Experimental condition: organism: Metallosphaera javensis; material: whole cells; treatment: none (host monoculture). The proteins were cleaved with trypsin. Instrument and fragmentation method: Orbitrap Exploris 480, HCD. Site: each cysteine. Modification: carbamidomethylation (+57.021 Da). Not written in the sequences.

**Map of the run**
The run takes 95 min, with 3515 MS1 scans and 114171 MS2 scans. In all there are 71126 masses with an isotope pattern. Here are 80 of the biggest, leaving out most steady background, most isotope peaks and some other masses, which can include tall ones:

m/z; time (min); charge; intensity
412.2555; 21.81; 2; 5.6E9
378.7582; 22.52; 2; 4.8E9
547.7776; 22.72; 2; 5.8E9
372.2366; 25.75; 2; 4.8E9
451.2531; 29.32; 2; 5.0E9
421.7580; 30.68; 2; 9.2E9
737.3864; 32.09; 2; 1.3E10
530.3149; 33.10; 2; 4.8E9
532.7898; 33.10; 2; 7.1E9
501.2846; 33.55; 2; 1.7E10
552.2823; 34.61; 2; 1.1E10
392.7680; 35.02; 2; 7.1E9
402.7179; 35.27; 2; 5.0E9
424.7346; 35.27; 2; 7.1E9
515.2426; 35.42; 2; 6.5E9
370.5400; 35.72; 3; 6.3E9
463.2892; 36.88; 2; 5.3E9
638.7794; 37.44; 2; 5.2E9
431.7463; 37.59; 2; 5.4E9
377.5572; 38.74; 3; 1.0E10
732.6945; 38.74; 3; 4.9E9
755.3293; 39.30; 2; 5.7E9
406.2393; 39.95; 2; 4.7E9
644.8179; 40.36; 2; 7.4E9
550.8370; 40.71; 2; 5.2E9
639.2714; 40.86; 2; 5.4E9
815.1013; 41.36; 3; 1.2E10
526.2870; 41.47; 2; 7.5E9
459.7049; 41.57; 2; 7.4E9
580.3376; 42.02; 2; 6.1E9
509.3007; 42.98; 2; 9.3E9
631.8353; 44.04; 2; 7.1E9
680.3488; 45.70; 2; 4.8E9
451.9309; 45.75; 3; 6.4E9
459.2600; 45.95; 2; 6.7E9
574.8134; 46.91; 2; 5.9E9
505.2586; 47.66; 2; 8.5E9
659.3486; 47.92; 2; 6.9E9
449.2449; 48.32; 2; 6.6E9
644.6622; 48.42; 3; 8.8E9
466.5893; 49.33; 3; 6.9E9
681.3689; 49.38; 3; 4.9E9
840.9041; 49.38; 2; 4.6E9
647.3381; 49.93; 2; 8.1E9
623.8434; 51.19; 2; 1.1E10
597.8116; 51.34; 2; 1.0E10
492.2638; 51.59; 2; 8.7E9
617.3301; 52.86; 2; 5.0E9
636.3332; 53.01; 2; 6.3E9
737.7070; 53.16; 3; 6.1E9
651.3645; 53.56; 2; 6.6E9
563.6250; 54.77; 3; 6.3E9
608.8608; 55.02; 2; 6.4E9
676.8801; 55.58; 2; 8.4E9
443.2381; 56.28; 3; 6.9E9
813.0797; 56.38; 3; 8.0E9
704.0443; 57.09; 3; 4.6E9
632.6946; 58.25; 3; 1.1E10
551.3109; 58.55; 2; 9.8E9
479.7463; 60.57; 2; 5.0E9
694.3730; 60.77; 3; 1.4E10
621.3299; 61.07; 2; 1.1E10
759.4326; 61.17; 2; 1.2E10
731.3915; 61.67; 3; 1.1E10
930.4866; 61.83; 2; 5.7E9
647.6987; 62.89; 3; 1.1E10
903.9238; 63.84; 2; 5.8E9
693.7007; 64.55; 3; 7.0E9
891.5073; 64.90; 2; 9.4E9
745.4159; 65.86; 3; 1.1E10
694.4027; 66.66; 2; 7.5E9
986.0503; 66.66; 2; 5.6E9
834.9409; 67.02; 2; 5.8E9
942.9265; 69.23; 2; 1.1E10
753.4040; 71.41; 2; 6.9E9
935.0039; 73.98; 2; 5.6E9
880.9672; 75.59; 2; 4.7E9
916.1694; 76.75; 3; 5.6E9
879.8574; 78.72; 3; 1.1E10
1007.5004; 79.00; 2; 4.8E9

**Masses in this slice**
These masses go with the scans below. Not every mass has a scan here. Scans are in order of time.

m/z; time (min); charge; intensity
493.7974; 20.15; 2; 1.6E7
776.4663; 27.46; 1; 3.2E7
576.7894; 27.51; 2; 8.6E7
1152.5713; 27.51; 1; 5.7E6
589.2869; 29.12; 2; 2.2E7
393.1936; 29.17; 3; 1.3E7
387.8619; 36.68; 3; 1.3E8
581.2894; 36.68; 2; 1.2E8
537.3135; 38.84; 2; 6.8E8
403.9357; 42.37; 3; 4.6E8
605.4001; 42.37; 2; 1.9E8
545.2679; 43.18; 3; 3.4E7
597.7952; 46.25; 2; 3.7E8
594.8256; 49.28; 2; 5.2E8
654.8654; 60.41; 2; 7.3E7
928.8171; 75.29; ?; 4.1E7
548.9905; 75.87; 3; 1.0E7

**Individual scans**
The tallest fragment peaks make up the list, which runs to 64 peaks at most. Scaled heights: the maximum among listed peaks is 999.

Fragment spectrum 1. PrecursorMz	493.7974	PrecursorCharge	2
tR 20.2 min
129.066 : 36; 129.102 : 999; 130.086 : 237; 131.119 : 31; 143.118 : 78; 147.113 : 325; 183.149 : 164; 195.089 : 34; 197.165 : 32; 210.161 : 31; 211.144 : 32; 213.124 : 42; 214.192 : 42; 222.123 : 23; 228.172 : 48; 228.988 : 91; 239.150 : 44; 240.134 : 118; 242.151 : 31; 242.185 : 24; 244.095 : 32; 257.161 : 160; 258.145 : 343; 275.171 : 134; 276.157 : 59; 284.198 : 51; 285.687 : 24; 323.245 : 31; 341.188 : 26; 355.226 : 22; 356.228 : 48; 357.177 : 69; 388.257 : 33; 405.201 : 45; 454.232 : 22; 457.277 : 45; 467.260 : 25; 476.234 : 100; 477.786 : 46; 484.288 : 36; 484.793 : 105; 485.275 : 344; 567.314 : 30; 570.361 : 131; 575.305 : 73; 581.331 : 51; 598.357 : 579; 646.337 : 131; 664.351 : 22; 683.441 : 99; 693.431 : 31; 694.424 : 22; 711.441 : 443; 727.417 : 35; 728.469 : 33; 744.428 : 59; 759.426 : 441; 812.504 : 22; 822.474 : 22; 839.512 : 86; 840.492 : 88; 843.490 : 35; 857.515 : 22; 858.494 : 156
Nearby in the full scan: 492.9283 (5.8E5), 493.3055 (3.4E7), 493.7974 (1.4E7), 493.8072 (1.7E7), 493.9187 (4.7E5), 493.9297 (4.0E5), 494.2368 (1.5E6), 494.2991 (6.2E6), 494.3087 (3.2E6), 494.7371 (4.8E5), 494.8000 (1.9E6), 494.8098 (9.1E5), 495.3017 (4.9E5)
Matched peaks: 147.113 is y(1), 276.157 is y(2), 405.201 is y(3), 476.234 is y(4), 575.305 is y(5), 646.337 is y(6), 759.426 is y(7), 858.494 is y(8), 228.172 is b(2), 711.441 is b(7), 356.228 is b(7)^2+, 840.492 is b(8), 129.102 is y(1)-18, 130.086 is y(1)-17, 258.145 is y(2)-18, 210.161 is b(2)-18, 211.144 is b(2)-17, 323.245 is b(3)-18, 693.431 is b(7)-18, 694.424 is b(7)-17, 822.474 is b(8)-18, 683.441 is a(7), 484.793 is precursor-18^2+, 242.151 is int(AVA), 284.198 is int(VLA)
Interpretation: KVLAVAEEK (99%)

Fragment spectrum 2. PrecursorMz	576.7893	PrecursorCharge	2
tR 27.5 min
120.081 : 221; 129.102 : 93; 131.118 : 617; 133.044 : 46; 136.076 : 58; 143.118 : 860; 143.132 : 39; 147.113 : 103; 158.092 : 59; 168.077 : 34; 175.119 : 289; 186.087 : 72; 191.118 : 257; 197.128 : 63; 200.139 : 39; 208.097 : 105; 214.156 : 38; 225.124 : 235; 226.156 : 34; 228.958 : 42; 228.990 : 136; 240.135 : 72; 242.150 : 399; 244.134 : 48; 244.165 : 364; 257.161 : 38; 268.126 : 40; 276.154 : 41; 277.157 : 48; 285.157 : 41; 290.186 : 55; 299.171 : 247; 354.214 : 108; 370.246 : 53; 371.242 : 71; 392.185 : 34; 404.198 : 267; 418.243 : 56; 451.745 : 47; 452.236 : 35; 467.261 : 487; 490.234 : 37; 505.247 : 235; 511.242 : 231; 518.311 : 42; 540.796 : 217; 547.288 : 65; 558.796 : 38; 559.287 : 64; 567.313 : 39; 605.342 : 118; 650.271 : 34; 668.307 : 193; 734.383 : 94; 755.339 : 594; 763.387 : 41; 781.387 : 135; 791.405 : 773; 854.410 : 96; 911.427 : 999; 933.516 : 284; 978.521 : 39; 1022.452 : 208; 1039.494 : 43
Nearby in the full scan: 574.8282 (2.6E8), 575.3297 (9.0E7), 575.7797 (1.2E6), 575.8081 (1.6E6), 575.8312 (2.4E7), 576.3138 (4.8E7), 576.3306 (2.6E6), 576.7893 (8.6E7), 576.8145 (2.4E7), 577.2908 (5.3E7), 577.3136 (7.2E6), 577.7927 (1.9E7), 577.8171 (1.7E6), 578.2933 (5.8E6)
Matched peaks: 147.113 is y(1), 244.165 is y(2), 404.198 is y(3), 505.247 is y(4), 668.307 is y(5), 755.339 is y(6), 854.410 is y(7), 911.427 is y(8), 1039.494 is y(9), 242.150 is b(2), 299.171 is b(3), 129.102 is y(1)-18, 226.156 is y(2)-18, 1022.452 is y(9)-17, 511.242 is y(9)-18^2+, 225.124 is b(2)-17, 467.261 is b(5)-18, 214.156 is a(2), 158.092 is int(QG-28), 186.087 is int(QG), 285.157 is int(QGV), 133.044 is imm(C(cam)), 136.076 is imm(Y)
Interpretation: LQGVSYTCPK (99%)

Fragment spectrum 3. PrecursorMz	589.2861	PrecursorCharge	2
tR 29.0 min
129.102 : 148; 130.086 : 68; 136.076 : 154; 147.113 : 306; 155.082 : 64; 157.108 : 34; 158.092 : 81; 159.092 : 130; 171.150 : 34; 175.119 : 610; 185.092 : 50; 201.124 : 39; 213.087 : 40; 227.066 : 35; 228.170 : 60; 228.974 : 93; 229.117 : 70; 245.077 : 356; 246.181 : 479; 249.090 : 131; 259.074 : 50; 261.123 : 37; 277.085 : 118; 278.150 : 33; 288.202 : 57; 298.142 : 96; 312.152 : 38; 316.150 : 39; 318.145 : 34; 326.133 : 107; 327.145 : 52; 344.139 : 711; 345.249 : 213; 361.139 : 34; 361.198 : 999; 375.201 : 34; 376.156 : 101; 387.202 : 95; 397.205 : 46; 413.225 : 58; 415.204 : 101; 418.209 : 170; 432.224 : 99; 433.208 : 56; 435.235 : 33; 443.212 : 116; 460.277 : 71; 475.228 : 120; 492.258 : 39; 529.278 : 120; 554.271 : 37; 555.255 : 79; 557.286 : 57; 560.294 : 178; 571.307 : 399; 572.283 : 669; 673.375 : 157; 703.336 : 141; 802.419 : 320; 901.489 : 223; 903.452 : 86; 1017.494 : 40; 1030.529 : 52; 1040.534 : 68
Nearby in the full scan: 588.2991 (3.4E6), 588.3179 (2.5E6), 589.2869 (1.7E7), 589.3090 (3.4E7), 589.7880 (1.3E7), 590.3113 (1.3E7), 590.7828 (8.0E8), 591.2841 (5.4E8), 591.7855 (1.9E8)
Matched peaks: 175.119 is y(1), 413.225 is y(3), 560.294 is y(4), 673.375 is y(5), 802.419 is y(6), 901.489 is y(7), 1030.529 is y(8), 277.085 is b(2), 376.156 is b(3), 157.108 is y(1)-18, 158.092 is y(1)-17, 213.087 is b(2)-64, 259.074 is b(2)-18, 249.090 is a(2), 557.286 is precursor-64^2+
Interpretation: M[+15.9949]EVEIFTHR (99%)

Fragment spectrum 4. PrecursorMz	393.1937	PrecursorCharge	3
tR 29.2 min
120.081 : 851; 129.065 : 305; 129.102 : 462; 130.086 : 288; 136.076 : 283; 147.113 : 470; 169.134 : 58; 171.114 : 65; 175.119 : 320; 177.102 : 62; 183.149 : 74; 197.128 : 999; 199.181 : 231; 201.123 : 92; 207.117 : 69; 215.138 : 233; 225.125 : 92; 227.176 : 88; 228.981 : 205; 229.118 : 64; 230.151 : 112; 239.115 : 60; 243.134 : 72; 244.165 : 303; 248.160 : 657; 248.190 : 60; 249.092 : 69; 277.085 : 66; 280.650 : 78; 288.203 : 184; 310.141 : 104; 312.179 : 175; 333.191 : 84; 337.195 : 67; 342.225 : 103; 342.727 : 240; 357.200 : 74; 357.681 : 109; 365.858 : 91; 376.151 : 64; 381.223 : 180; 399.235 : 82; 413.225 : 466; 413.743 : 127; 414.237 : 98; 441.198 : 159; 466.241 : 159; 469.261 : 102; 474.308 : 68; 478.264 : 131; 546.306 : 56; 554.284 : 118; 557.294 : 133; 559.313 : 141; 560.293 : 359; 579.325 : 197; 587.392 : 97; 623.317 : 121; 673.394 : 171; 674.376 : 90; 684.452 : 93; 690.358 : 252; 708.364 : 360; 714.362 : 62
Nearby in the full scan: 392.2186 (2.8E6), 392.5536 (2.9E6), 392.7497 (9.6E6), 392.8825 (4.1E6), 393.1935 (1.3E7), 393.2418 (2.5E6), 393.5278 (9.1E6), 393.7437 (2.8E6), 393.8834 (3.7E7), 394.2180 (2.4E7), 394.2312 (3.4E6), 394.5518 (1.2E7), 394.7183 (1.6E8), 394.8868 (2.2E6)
Same neutral mass as scan 3, in a different charge state and at about the same time. The peaks in common include scan 3's b(2), b(3), y(1), y(3) and y(4).
Matched peaks: 175.119 is y(1), 312.179 is y(2), 413.225 is y(3), 207.117 is y(3)^2+, 560.293 is y(4), 280.650 is y(4)^2+, 337.195 is y(5)^2+, 277.085 is b(2), 376.151 is b(3), 441.198 is b(4)-64, 554.284 is b(5)-64, 249.092 is a(2), 120.081 is imm(F)
Interpretation: M[+15.9949]EVEIFTHR (99%)

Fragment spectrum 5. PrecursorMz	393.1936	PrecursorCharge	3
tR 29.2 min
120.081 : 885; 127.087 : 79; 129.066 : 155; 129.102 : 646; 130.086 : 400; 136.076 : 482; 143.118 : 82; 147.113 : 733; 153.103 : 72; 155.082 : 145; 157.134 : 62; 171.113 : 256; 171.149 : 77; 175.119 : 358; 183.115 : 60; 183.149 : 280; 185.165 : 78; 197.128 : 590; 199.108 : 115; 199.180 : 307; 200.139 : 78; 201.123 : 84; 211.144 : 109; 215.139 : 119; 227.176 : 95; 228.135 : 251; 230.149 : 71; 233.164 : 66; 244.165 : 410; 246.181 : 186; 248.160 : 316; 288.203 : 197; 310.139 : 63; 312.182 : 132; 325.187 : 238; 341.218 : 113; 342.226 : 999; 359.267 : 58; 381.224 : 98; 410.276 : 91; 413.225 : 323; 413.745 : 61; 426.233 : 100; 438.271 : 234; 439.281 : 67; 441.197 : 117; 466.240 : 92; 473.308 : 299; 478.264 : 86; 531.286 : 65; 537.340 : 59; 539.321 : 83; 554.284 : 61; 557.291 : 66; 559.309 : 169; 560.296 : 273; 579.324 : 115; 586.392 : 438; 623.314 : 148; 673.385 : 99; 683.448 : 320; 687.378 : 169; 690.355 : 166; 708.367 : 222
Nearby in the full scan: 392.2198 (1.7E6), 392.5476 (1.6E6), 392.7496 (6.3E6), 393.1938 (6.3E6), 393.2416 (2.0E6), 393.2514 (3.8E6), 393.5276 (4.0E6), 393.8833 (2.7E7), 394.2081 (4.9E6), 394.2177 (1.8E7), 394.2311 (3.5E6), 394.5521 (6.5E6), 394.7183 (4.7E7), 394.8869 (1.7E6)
Same precursor as scan 4 and at about the same time. The peaks in common include scan 4's y(1), y(2), y(3) and y(4).
Matched peaks: 175.119 is y(1), 312.182 is y(2), 413.225 is y(3), 560.296 is y(4), 673.385 is y(5), 441.197 is b(4)-64, 554.284 is b(5)-64, 120.081 is imm(F)
Interpretation: M[+15.9949]EVEIFTHR (99%)
Apparently also in the isolation window: TPINIVK [z=2] - 147.113 is y(1), 199.108 is b(2), 246.181 is y(2), 359.267 is y(3), 426.233 is b(4), 473.308 is y(4), 539.321 is b(5), 586.392 is y(5), 683.448 is y(6)

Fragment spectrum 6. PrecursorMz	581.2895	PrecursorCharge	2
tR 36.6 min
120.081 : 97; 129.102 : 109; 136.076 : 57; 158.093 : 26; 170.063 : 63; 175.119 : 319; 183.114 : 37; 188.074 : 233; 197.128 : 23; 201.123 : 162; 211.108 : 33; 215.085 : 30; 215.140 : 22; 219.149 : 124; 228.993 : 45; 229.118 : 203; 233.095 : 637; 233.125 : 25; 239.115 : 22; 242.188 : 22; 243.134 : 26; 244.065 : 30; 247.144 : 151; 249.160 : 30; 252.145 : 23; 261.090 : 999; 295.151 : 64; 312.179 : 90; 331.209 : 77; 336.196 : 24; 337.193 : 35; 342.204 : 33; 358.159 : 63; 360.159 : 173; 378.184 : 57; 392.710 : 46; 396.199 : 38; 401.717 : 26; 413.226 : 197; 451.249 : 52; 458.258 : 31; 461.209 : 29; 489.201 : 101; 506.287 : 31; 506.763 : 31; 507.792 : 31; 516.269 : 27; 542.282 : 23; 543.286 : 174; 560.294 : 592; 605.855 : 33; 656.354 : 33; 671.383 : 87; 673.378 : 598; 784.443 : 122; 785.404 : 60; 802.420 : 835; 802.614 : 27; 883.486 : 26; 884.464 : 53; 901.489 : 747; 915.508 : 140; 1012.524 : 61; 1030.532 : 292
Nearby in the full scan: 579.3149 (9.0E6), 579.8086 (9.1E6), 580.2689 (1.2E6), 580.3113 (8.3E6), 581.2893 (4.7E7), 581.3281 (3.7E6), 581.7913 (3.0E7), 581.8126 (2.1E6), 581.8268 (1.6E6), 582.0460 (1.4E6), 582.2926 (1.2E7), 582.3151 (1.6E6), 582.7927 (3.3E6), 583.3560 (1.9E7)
Compared with scan 3, the neutral mass is about 15.99 Da lighter. The peaks in common include scan 3's y(1), y(3), y(4), y(5), y(6), y(7) and y(8). Moved by the same mass: scan 3's b(2) to 261.090, b(3) to 360.159.
Matched peaks: 175.119 is y(1), 312.179 is y(2), 413.226 is y(3), 560.294 is y(4), 673.378 is y(5), 337.193 is y(5)^2+, 802.420 is y(6), 401.717 is y(6)^2+, 901.489 is y(7), 451.249 is y(7)^2+, 1030.532 is y(8), 261.090 is b(2), 360.159 is b(3), 489.201 is b(4), 158.093 is y(1)-17, 295.151 is y(2)-17, 396.199 is y(3)-17, 542.282 is y(4)-18, 656.354 is y(5)-17, 392.710 is y(6)-18^2+, 883.486 is y(7)-18, 884.464 is y(7)-17, 1012.524 is y(8)-18, 506.763 is y(8)-18^2+, 233.095 is a(2), 461.209 is a(4), 201.123 is int(EV-28), 211.108 is int(EV-18), 215.140 is int(EI-28), 229.118 is int(EV), 239.115 is int(TH), 243.134 is int(EI), 342.204 is int(VEI), 358.159 is int(EVE), 120.081 is imm(F)
Interpretation: MEVEIFTHR (99%)

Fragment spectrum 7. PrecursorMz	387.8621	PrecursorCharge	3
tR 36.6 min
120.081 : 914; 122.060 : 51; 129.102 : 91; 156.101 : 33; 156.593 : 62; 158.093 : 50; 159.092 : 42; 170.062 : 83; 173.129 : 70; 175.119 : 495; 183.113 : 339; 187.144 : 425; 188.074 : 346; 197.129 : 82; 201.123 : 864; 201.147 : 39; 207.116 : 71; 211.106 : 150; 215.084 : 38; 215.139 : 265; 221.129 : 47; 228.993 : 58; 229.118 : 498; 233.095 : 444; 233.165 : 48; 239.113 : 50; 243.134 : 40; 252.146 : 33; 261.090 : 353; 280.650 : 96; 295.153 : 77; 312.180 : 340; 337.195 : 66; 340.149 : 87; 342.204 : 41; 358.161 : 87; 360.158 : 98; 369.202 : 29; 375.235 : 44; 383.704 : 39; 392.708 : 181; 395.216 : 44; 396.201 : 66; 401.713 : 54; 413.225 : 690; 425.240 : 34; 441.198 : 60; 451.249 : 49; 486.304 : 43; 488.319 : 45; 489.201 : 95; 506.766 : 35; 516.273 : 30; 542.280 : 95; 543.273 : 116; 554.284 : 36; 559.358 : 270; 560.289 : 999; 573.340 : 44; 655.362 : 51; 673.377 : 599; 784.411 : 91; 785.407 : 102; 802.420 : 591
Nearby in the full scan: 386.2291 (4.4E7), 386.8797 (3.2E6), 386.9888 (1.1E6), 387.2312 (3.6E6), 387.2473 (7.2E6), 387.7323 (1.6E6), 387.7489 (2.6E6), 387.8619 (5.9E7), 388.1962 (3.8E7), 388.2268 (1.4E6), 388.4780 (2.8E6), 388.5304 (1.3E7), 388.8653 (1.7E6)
The same neutral mass as scan 6, in a different charge state and at about the same time. Recurring here: that scan's y(2), y(3), y(4), y(5), y(5)^2+, y(6), y(6)^2+ and y(7)^2+.
Matched peaks: 175.119 is y(1), 312.180 is y(2), 156.593 is y(2)^2+, 413.225 is y(3), 207.116 is y(3)^2+, 560.289 is y(4), 280.650 is y(4)^2+, 673.377 is y(5), 337.195 is y(5)^2+, 802.420 is y(6), 401.713 is y(6)^2+, 451.249 is y(7)^2+, 261.090 is b(2), 360.158 is b(3), 489.201 is b(4), 158.093 is y(1)-17, 295.153 is y(2)-17, 395.216 is y(3)-18, 396.201 is y(3)-17, 542.280 is y(4)-18, 655.362 is y(5)-18, 784.411 is y(6)-18, 392.708 is y(6)-18^2+, 506.766 is y(8)-18^2+, 233.095 is a(2), 201.123 is int(EV-28), 211.106 is int(EV-18), 215.139 is int(EI-28), 229.118 is int(EV), 239.113 is int(TH), 243.134 is int(EI), 340.149 is int(EVE-18), 342.204 is int(VEI), 358.161 is int(EVE), 120.081 is imm(F)
Interpretation: MEVEIFTHR (99%)

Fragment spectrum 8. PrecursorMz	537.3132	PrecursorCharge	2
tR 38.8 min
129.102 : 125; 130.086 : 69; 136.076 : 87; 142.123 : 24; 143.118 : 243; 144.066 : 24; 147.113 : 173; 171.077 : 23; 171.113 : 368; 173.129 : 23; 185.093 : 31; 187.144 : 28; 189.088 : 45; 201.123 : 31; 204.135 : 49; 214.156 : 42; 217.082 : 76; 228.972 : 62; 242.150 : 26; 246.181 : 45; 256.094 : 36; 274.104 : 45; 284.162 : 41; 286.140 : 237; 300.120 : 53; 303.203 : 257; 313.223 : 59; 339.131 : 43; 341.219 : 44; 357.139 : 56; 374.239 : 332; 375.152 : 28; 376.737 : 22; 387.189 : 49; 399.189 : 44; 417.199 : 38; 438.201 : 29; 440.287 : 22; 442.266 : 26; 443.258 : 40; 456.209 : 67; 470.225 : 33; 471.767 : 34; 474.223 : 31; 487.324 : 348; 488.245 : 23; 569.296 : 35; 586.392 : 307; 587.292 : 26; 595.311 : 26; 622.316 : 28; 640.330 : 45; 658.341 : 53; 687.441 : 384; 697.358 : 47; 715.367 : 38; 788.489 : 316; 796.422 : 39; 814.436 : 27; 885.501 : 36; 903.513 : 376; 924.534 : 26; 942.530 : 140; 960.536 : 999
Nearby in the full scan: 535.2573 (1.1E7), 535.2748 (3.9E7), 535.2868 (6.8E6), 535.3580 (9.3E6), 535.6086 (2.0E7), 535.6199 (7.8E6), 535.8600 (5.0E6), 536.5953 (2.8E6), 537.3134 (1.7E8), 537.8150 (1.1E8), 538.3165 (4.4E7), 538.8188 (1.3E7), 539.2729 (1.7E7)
Matched peaks: 147.113 is y(1), 246.181 is y(2), 303.203 is y(3), 374.239 is y(4), 487.324 is y(5), 586.392 is y(6), 687.441 is y(7), 788.489 is y(8), 903.513 is y(9), 960.536 is y(10), 171.113 is b(2), 286.140 is b(3), 387.189 is b(4), 129.102 is y(1)-18, 130.086 is y(1)-17, 885.501 is y(9)-18, 443.258 is y(9)-18^2+, 942.530 is y(10)-18, 471.767 is y(10)-18^2+, 470.225 is b(5)-18, 569.296 is b(6)-18, 143.118 is a(2), 173.129 is int(TV-28), 189.088 is int(DT-28), 201.123 is int(TV), 217.082 is int(DT), 242.150 is int(LAG), 256.094 is int(GDT-18), 274.104 is int(GDT), 341.219 is int(VLAG), 375.152 is int(GDTT), 417.199 is int(DTTV)
Interpretation: LGDTTVLAGVK (99%)

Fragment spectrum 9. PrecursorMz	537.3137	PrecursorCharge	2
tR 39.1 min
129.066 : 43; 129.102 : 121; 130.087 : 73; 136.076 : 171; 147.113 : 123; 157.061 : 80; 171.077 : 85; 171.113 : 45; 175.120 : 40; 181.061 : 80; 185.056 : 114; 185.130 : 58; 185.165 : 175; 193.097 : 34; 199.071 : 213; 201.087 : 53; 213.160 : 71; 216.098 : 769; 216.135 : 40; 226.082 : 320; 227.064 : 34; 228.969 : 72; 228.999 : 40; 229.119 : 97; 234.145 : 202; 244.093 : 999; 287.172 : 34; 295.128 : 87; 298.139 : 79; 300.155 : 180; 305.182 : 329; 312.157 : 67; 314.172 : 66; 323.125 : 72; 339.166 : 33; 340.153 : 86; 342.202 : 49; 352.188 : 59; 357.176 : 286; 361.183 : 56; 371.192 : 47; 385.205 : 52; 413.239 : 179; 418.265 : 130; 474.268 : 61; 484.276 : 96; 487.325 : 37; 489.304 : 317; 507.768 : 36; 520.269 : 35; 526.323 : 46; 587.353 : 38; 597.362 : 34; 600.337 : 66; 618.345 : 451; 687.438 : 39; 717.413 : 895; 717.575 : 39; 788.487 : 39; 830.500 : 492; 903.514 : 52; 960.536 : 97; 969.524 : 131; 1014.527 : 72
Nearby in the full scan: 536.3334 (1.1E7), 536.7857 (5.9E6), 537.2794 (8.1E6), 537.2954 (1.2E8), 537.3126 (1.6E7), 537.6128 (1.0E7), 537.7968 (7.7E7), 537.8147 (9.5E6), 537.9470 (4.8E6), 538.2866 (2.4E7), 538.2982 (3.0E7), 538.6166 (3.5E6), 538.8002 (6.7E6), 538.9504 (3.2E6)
The same precursor as scan 8 and at about the same time. Recurring here: that scan's b(2), y(1), y(5), y(7), y(8), y(9) and y(10).
Matched peaks: 147.113 is y(1), 487.325 is y(5), 687.438 is y(7), 788.487 is y(8), 903.514 is y(9), 960.536 is y(10), 171.113 is b(2), 129.102 is y(1)-18, 130.087 is y(1)-17
Interpretation: LGDTTVLAGVK (90%)
Apparently also in the isolation window: NEIVEALASK [z=2] - 234.145 is y(2), 244.093 is b(2), 305.182 is y(3), 357.176 is b(3), 418.265 is y(4), 489.304 is y(5), 618.345 is y(6), 717.413 is y(7), 830.500 is y(8)

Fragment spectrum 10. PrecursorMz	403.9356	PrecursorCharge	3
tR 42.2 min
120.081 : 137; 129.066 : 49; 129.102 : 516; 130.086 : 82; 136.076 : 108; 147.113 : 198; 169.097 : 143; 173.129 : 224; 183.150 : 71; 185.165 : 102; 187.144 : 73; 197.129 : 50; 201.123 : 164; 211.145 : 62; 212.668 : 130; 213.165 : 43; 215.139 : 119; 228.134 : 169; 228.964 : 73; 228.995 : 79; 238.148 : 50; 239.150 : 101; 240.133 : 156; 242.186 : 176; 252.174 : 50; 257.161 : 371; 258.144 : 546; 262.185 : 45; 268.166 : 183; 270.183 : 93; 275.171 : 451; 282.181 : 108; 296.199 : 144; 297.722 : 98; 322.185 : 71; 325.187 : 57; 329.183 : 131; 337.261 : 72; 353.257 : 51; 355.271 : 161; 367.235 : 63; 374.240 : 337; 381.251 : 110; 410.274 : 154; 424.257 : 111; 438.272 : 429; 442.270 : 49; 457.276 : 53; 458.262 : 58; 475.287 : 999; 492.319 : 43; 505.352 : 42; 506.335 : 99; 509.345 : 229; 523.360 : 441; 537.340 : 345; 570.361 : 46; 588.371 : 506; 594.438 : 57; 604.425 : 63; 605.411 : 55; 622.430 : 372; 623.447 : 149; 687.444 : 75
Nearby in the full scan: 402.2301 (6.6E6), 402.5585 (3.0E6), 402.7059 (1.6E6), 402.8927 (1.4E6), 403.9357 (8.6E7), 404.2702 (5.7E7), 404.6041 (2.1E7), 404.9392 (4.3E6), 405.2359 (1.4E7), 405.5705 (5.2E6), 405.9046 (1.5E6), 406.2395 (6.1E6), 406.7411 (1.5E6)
Matched peaks: 147.113 is y(1), 275.171 is y(2), 374.240 is y(3), 475.287 is y(4), 238.148 is y(4)^2+, 588.371 is y(5), 687.444 is y(6), 242.186 is b(2), 355.271 is b(3), 523.360 is b(5), 262.185 is b(5)^2+, 622.430 is b(6), 129.102 is y(1)-18, 130.086 is y(1)-17, 257.161 is y(2)-18, 258.144 is y(2)-17, 457.276 is y(4)-18, 458.262 is y(4)-17, 570.361 is y(5)-18, 337.261 is b(3)-18, 505.352 is b(5)-18, 506.335 is b(5)-17, 604.425 is b(6)-18, 605.411 is b(6)-17, 410.274 is b(8)-17^2+, 594.438 is a(6), 169.097 is int(PA), 173.129 is int(TV-28), 183.150 is int(LP-28), 187.144 is int(IT-28), 197.129 is int(IT-18), 201.123 is int(TV), 211.145 is int(LP), 215.139 is int(IT), 228.134 is int(VQ), 268.166 is int(PAV), 282.181 is int(LPA), 329.183 is int(TVQ), 381.251 is int(LPAV), 442.270 is int(ITVQ)
Interpretation: LKLPAVITVQK (99%)

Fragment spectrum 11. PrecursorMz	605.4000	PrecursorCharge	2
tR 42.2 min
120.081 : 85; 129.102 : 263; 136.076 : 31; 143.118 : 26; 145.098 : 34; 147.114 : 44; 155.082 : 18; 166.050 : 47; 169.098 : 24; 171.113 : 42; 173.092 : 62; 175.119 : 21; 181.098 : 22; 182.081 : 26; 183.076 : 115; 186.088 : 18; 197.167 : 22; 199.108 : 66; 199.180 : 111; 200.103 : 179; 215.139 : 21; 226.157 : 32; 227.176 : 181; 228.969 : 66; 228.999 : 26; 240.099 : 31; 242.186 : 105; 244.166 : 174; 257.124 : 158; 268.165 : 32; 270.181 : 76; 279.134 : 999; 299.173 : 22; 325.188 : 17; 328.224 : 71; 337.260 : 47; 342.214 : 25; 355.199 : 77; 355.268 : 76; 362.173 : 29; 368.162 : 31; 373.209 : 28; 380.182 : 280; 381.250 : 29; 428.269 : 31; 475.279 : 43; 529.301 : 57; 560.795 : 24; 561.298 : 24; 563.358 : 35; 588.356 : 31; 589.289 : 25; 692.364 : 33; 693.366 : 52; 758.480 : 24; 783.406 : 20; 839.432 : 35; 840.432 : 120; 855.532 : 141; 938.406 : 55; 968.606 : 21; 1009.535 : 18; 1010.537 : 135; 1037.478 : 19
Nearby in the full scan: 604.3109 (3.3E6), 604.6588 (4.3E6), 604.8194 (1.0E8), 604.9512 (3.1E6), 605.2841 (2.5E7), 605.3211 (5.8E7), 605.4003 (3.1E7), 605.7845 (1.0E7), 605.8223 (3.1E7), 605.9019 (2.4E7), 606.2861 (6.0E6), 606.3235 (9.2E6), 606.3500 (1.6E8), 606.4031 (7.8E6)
The same neutral mass as scan 10, in a different charge state and at about the same time. Shared peaks include that scan's b(2), b(3), y(1) and y(4).
Matched peaks: 147.114 is y(1), 475.279 is y(4), 758.480 is y(7), 855.532 is y(8), 428.269 is y(8)^2+, 968.606 is y(9), 242.186 is b(2), 355.268 is b(3), 129.102 is y(1)-18, 337.260 is b(3)-18
Interpretation: LKLPAVITVQK (90%)

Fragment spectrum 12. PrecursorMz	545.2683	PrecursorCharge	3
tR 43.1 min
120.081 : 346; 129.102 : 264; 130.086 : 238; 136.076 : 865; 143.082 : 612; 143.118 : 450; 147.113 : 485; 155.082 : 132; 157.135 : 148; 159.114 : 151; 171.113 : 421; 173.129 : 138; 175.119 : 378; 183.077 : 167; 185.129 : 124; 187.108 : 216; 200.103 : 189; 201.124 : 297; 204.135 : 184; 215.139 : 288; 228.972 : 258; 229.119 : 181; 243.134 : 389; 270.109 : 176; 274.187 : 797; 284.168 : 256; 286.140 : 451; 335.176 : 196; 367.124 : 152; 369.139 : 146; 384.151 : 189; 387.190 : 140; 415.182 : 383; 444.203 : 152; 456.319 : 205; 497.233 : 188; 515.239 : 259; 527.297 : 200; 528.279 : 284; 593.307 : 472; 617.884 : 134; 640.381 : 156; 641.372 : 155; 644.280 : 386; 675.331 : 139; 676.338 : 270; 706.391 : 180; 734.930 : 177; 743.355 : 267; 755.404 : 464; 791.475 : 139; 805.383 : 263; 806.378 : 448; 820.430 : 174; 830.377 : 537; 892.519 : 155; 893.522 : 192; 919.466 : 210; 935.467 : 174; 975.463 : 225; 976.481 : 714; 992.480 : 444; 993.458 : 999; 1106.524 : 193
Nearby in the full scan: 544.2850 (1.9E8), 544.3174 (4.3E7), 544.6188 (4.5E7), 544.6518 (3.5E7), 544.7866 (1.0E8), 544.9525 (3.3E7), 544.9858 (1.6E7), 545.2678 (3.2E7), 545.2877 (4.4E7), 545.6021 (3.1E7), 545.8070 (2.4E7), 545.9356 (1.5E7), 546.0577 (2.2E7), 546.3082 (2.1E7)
Matched peaks: 147.113 is y(1), 284.168 is y(2), 444.203 is y(3), 515.239 is y(4), 644.280 is y(5), 1106.524 is y(9), 171.113 is b(2), 286.140 is b(3), 129.102 is y(1)-18, 130.086 is y(1)-17, 143.118 is a(2), 415.182 is int(GDLE), 136.076 is imm(Y)
Interpretation: IGDLEVYSLEACHK (99%)

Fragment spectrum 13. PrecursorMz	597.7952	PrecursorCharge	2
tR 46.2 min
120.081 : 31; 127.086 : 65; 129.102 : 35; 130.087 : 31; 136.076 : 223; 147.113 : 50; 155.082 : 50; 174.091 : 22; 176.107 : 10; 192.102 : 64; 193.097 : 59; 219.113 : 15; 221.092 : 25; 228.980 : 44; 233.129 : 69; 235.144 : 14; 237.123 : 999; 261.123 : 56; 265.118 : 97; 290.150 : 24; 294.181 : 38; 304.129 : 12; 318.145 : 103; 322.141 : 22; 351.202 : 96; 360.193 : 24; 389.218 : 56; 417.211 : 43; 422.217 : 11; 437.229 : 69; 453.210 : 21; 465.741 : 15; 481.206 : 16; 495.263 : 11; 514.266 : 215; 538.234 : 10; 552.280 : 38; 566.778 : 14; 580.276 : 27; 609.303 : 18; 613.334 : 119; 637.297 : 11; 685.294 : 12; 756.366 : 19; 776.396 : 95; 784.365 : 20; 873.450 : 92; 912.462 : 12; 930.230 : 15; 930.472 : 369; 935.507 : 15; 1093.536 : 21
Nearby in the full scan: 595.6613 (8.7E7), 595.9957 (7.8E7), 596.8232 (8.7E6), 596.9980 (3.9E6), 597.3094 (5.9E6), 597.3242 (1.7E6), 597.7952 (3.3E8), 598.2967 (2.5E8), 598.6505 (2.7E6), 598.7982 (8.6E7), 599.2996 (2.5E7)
Matched peaks: 147.113 is y(1), 294.181 is y(2), 351.202 is y(3), 514.266 is y(4), 613.334 is y(5), 776.396 is y(6), 873.450 is y(7), 437.229 is y(7)^2+, 930.472 is y(8), 465.741 is y(8)^2+, 1093.536 is y(9), 265.118 is b(2), 322.141 is b(3), 129.102 is y(1)-18, 130.087 is y(1)-17, 304.129 is b(3)-18, 237.123 is a(2), 127.086 is int(GP-28), 155.082 is int(GP), 193.097 is int(YG-28), 221.092 is int(YG), 233.129 is int(PY-28), 261.123 is int(PY), 318.145 is int(YGP), 360.193 is int(PYV), 417.211 is int(GPYV), 481.206 is int(YGPY), 580.276 is int(PYVYG), 120.081 is imm(F), 136.076 is imm(Y)
Interpretation: TYGPYVYGFK (99%)

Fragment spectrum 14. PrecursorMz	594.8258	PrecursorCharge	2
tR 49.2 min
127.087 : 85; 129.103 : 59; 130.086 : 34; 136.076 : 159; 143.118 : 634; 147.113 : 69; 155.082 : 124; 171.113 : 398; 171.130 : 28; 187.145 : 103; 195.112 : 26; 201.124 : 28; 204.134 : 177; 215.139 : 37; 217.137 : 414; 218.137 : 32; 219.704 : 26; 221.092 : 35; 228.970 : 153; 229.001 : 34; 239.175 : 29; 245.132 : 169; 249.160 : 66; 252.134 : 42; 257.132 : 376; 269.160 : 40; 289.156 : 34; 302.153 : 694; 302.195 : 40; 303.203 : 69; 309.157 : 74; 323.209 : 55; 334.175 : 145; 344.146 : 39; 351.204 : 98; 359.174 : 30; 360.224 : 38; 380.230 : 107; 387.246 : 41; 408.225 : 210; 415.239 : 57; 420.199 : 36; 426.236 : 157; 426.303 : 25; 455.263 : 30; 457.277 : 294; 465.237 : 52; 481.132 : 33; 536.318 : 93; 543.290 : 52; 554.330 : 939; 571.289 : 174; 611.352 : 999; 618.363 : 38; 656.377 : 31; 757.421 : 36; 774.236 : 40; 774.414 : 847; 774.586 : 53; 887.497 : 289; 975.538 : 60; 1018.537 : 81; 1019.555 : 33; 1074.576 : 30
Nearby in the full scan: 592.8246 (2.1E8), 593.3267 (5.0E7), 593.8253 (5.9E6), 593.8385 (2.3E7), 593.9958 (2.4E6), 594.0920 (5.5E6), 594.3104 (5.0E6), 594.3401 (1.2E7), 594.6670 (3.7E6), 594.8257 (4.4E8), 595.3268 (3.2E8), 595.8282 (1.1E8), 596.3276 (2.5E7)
Matched peaks: 147.113 is y(1), 204.134 is y(2), 303.203 is y(3), 360.224 is y(4), 457.277 is y(5), 554.330 is y(6), 611.352 is y(7), 774.414 is y(8), 887.497 is y(9), 1018.537 is y(10), 171.113 is b(2), 302.153 is b(3), 415.239 is b(4), 129.103 is y(1)-18, 130.086 is y(1)-17, 143.118 is a(2), 127.087 is int(GP-28), 155.082 is int(GP), 195.112 is int(PP), 217.137 is int(IM-28), 221.092 is int(YG), 245.132 is int(IM), 252.134 is int(GPP), 309.157 is int(GPPG), 334.175 is int(LYG), 351.204 is int(PPGV), 408.225 is int(PPGVG), 136.076 is imm(Y)
Interpretation: GIMLYGPPGVGK (99%)

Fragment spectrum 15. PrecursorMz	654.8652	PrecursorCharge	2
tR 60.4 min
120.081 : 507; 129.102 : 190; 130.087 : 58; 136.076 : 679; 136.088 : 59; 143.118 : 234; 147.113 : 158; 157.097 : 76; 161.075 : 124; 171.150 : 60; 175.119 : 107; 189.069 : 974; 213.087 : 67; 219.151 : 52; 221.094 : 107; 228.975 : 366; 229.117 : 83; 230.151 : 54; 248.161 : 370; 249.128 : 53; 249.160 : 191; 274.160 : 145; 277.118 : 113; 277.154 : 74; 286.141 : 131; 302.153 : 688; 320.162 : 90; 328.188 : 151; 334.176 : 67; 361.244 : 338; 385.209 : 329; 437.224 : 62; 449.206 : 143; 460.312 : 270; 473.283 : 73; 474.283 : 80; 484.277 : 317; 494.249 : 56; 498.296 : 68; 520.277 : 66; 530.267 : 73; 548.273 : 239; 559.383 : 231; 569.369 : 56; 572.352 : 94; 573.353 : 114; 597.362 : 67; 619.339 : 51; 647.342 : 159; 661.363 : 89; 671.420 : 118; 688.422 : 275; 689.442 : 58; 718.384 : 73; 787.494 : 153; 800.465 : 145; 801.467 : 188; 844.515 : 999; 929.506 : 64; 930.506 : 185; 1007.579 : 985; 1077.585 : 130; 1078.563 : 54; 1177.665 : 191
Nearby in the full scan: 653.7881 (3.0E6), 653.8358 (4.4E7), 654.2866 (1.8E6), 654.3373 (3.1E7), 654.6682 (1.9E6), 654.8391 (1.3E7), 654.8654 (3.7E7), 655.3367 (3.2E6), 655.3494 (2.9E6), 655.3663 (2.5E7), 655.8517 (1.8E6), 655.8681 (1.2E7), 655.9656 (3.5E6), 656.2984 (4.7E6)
Matched peaks: 147.113 is y(1), 248.161 is y(2), 361.244 is y(3), 460.312 is y(4), 559.383 is y(5), 688.422 is y(6), 787.494 is y(7), 844.515 is y(8), 1007.579 is y(9), 189.069 is b(2), 302.153 is b(3), 129.102 is y(1)-18, 130.087 is y(1)-17, 230.151 is y(2)-18, 161.075 is a(2), 274.160 is a(3), 157.097 is int(GV), 221.094 is int(YG), 229.117 is int(VE), 249.160 is int(IY-28), 277.154 is int(IY), 286.141 is int(GVE), 320.162 is int(YGV), 328.188 is int(VEV), 334.176 is int(GIY), 385.209 is int(GVEV), 449.206 is int(YGVE), 136.076 is imm(Y)
Interpretation: MGIYGVEVVITK (99%)

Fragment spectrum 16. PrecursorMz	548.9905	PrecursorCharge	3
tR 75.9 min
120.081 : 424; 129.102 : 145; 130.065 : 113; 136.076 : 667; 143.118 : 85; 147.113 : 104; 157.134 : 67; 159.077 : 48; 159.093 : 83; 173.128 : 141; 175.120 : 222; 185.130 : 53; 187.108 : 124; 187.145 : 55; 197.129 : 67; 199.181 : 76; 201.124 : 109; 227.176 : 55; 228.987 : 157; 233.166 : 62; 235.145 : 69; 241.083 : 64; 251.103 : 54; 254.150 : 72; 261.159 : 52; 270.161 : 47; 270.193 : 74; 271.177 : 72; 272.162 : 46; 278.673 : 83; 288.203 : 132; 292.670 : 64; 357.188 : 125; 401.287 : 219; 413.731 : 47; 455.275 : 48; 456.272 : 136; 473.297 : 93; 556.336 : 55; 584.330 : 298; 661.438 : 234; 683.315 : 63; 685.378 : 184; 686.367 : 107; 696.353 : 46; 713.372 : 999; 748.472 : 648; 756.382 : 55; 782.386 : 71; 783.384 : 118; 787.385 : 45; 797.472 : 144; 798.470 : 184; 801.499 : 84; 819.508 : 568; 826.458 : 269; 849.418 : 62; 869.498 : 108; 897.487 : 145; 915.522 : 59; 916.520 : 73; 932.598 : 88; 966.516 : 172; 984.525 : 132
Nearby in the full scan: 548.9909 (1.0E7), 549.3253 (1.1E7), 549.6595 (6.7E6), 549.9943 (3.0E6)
Matched peaks: 175.120 is y(1), 288.203 is y(2), 401.287 is y(3), 661.438 is y(5), 748.472 is y(6), 819.508 is y(7), 932.598 is y(8), 270.193 is b(2), 456.272 is b(3), 584.330 is b(4), 292.670 is b(4)^2+, 713.372 is b(5), 357.188 is b(5)^2+, 826.458 is b(6), 413.731 is b(6)^2+, 897.487 is b(7), 984.525 is b(8), 271.177 is y(2)-17, 801.499 is y(7)-18, 696.353 is b(5)-17, 966.516 is b(8)-18, 556.336 is a(4), 685.378 is a(5), 869.498 is a(7), 157.134 is int(IA-28), 159.077 is int(AS), 173.128 is int(SL-28), 185.130 is int(IA), 199.181 is int(LI-28), 201.124 is int(SL), 227.176 is int(LI), 233.166 is int(LF-28), 254.150 is int(IAS-18), 261.159 is int(LF), 272.162 is int(IAS), 120.081 is imm(F), 159.093 is imm(W)
Interpretation: RLWQEIASLFLIR (99%)

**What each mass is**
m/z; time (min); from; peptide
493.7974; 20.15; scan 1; KVLAVAEEK
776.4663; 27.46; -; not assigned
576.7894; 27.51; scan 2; LQGVSYTCPK
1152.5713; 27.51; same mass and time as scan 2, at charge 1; LQGVSYTCPK
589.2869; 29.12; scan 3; M[+15.9949]EVEIFTHR
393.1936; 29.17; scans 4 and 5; M[+15.9949]EVEIFTHR
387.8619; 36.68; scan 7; MEVEIFTHR
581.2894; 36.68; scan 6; MEVEIFTHR
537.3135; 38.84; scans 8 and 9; LGDTTVLAGVK
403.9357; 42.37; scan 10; LKLPAVITVQK
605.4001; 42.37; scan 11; LKLPAVITVQK
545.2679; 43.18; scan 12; IGDLEVYSLEACHK
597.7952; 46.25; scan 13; TYGPYVYGFK
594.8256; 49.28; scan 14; GIMLYGPPGVGK
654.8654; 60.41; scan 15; MGIYGVEVVITK
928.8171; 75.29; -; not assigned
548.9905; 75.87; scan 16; RLWQEIASLFLIR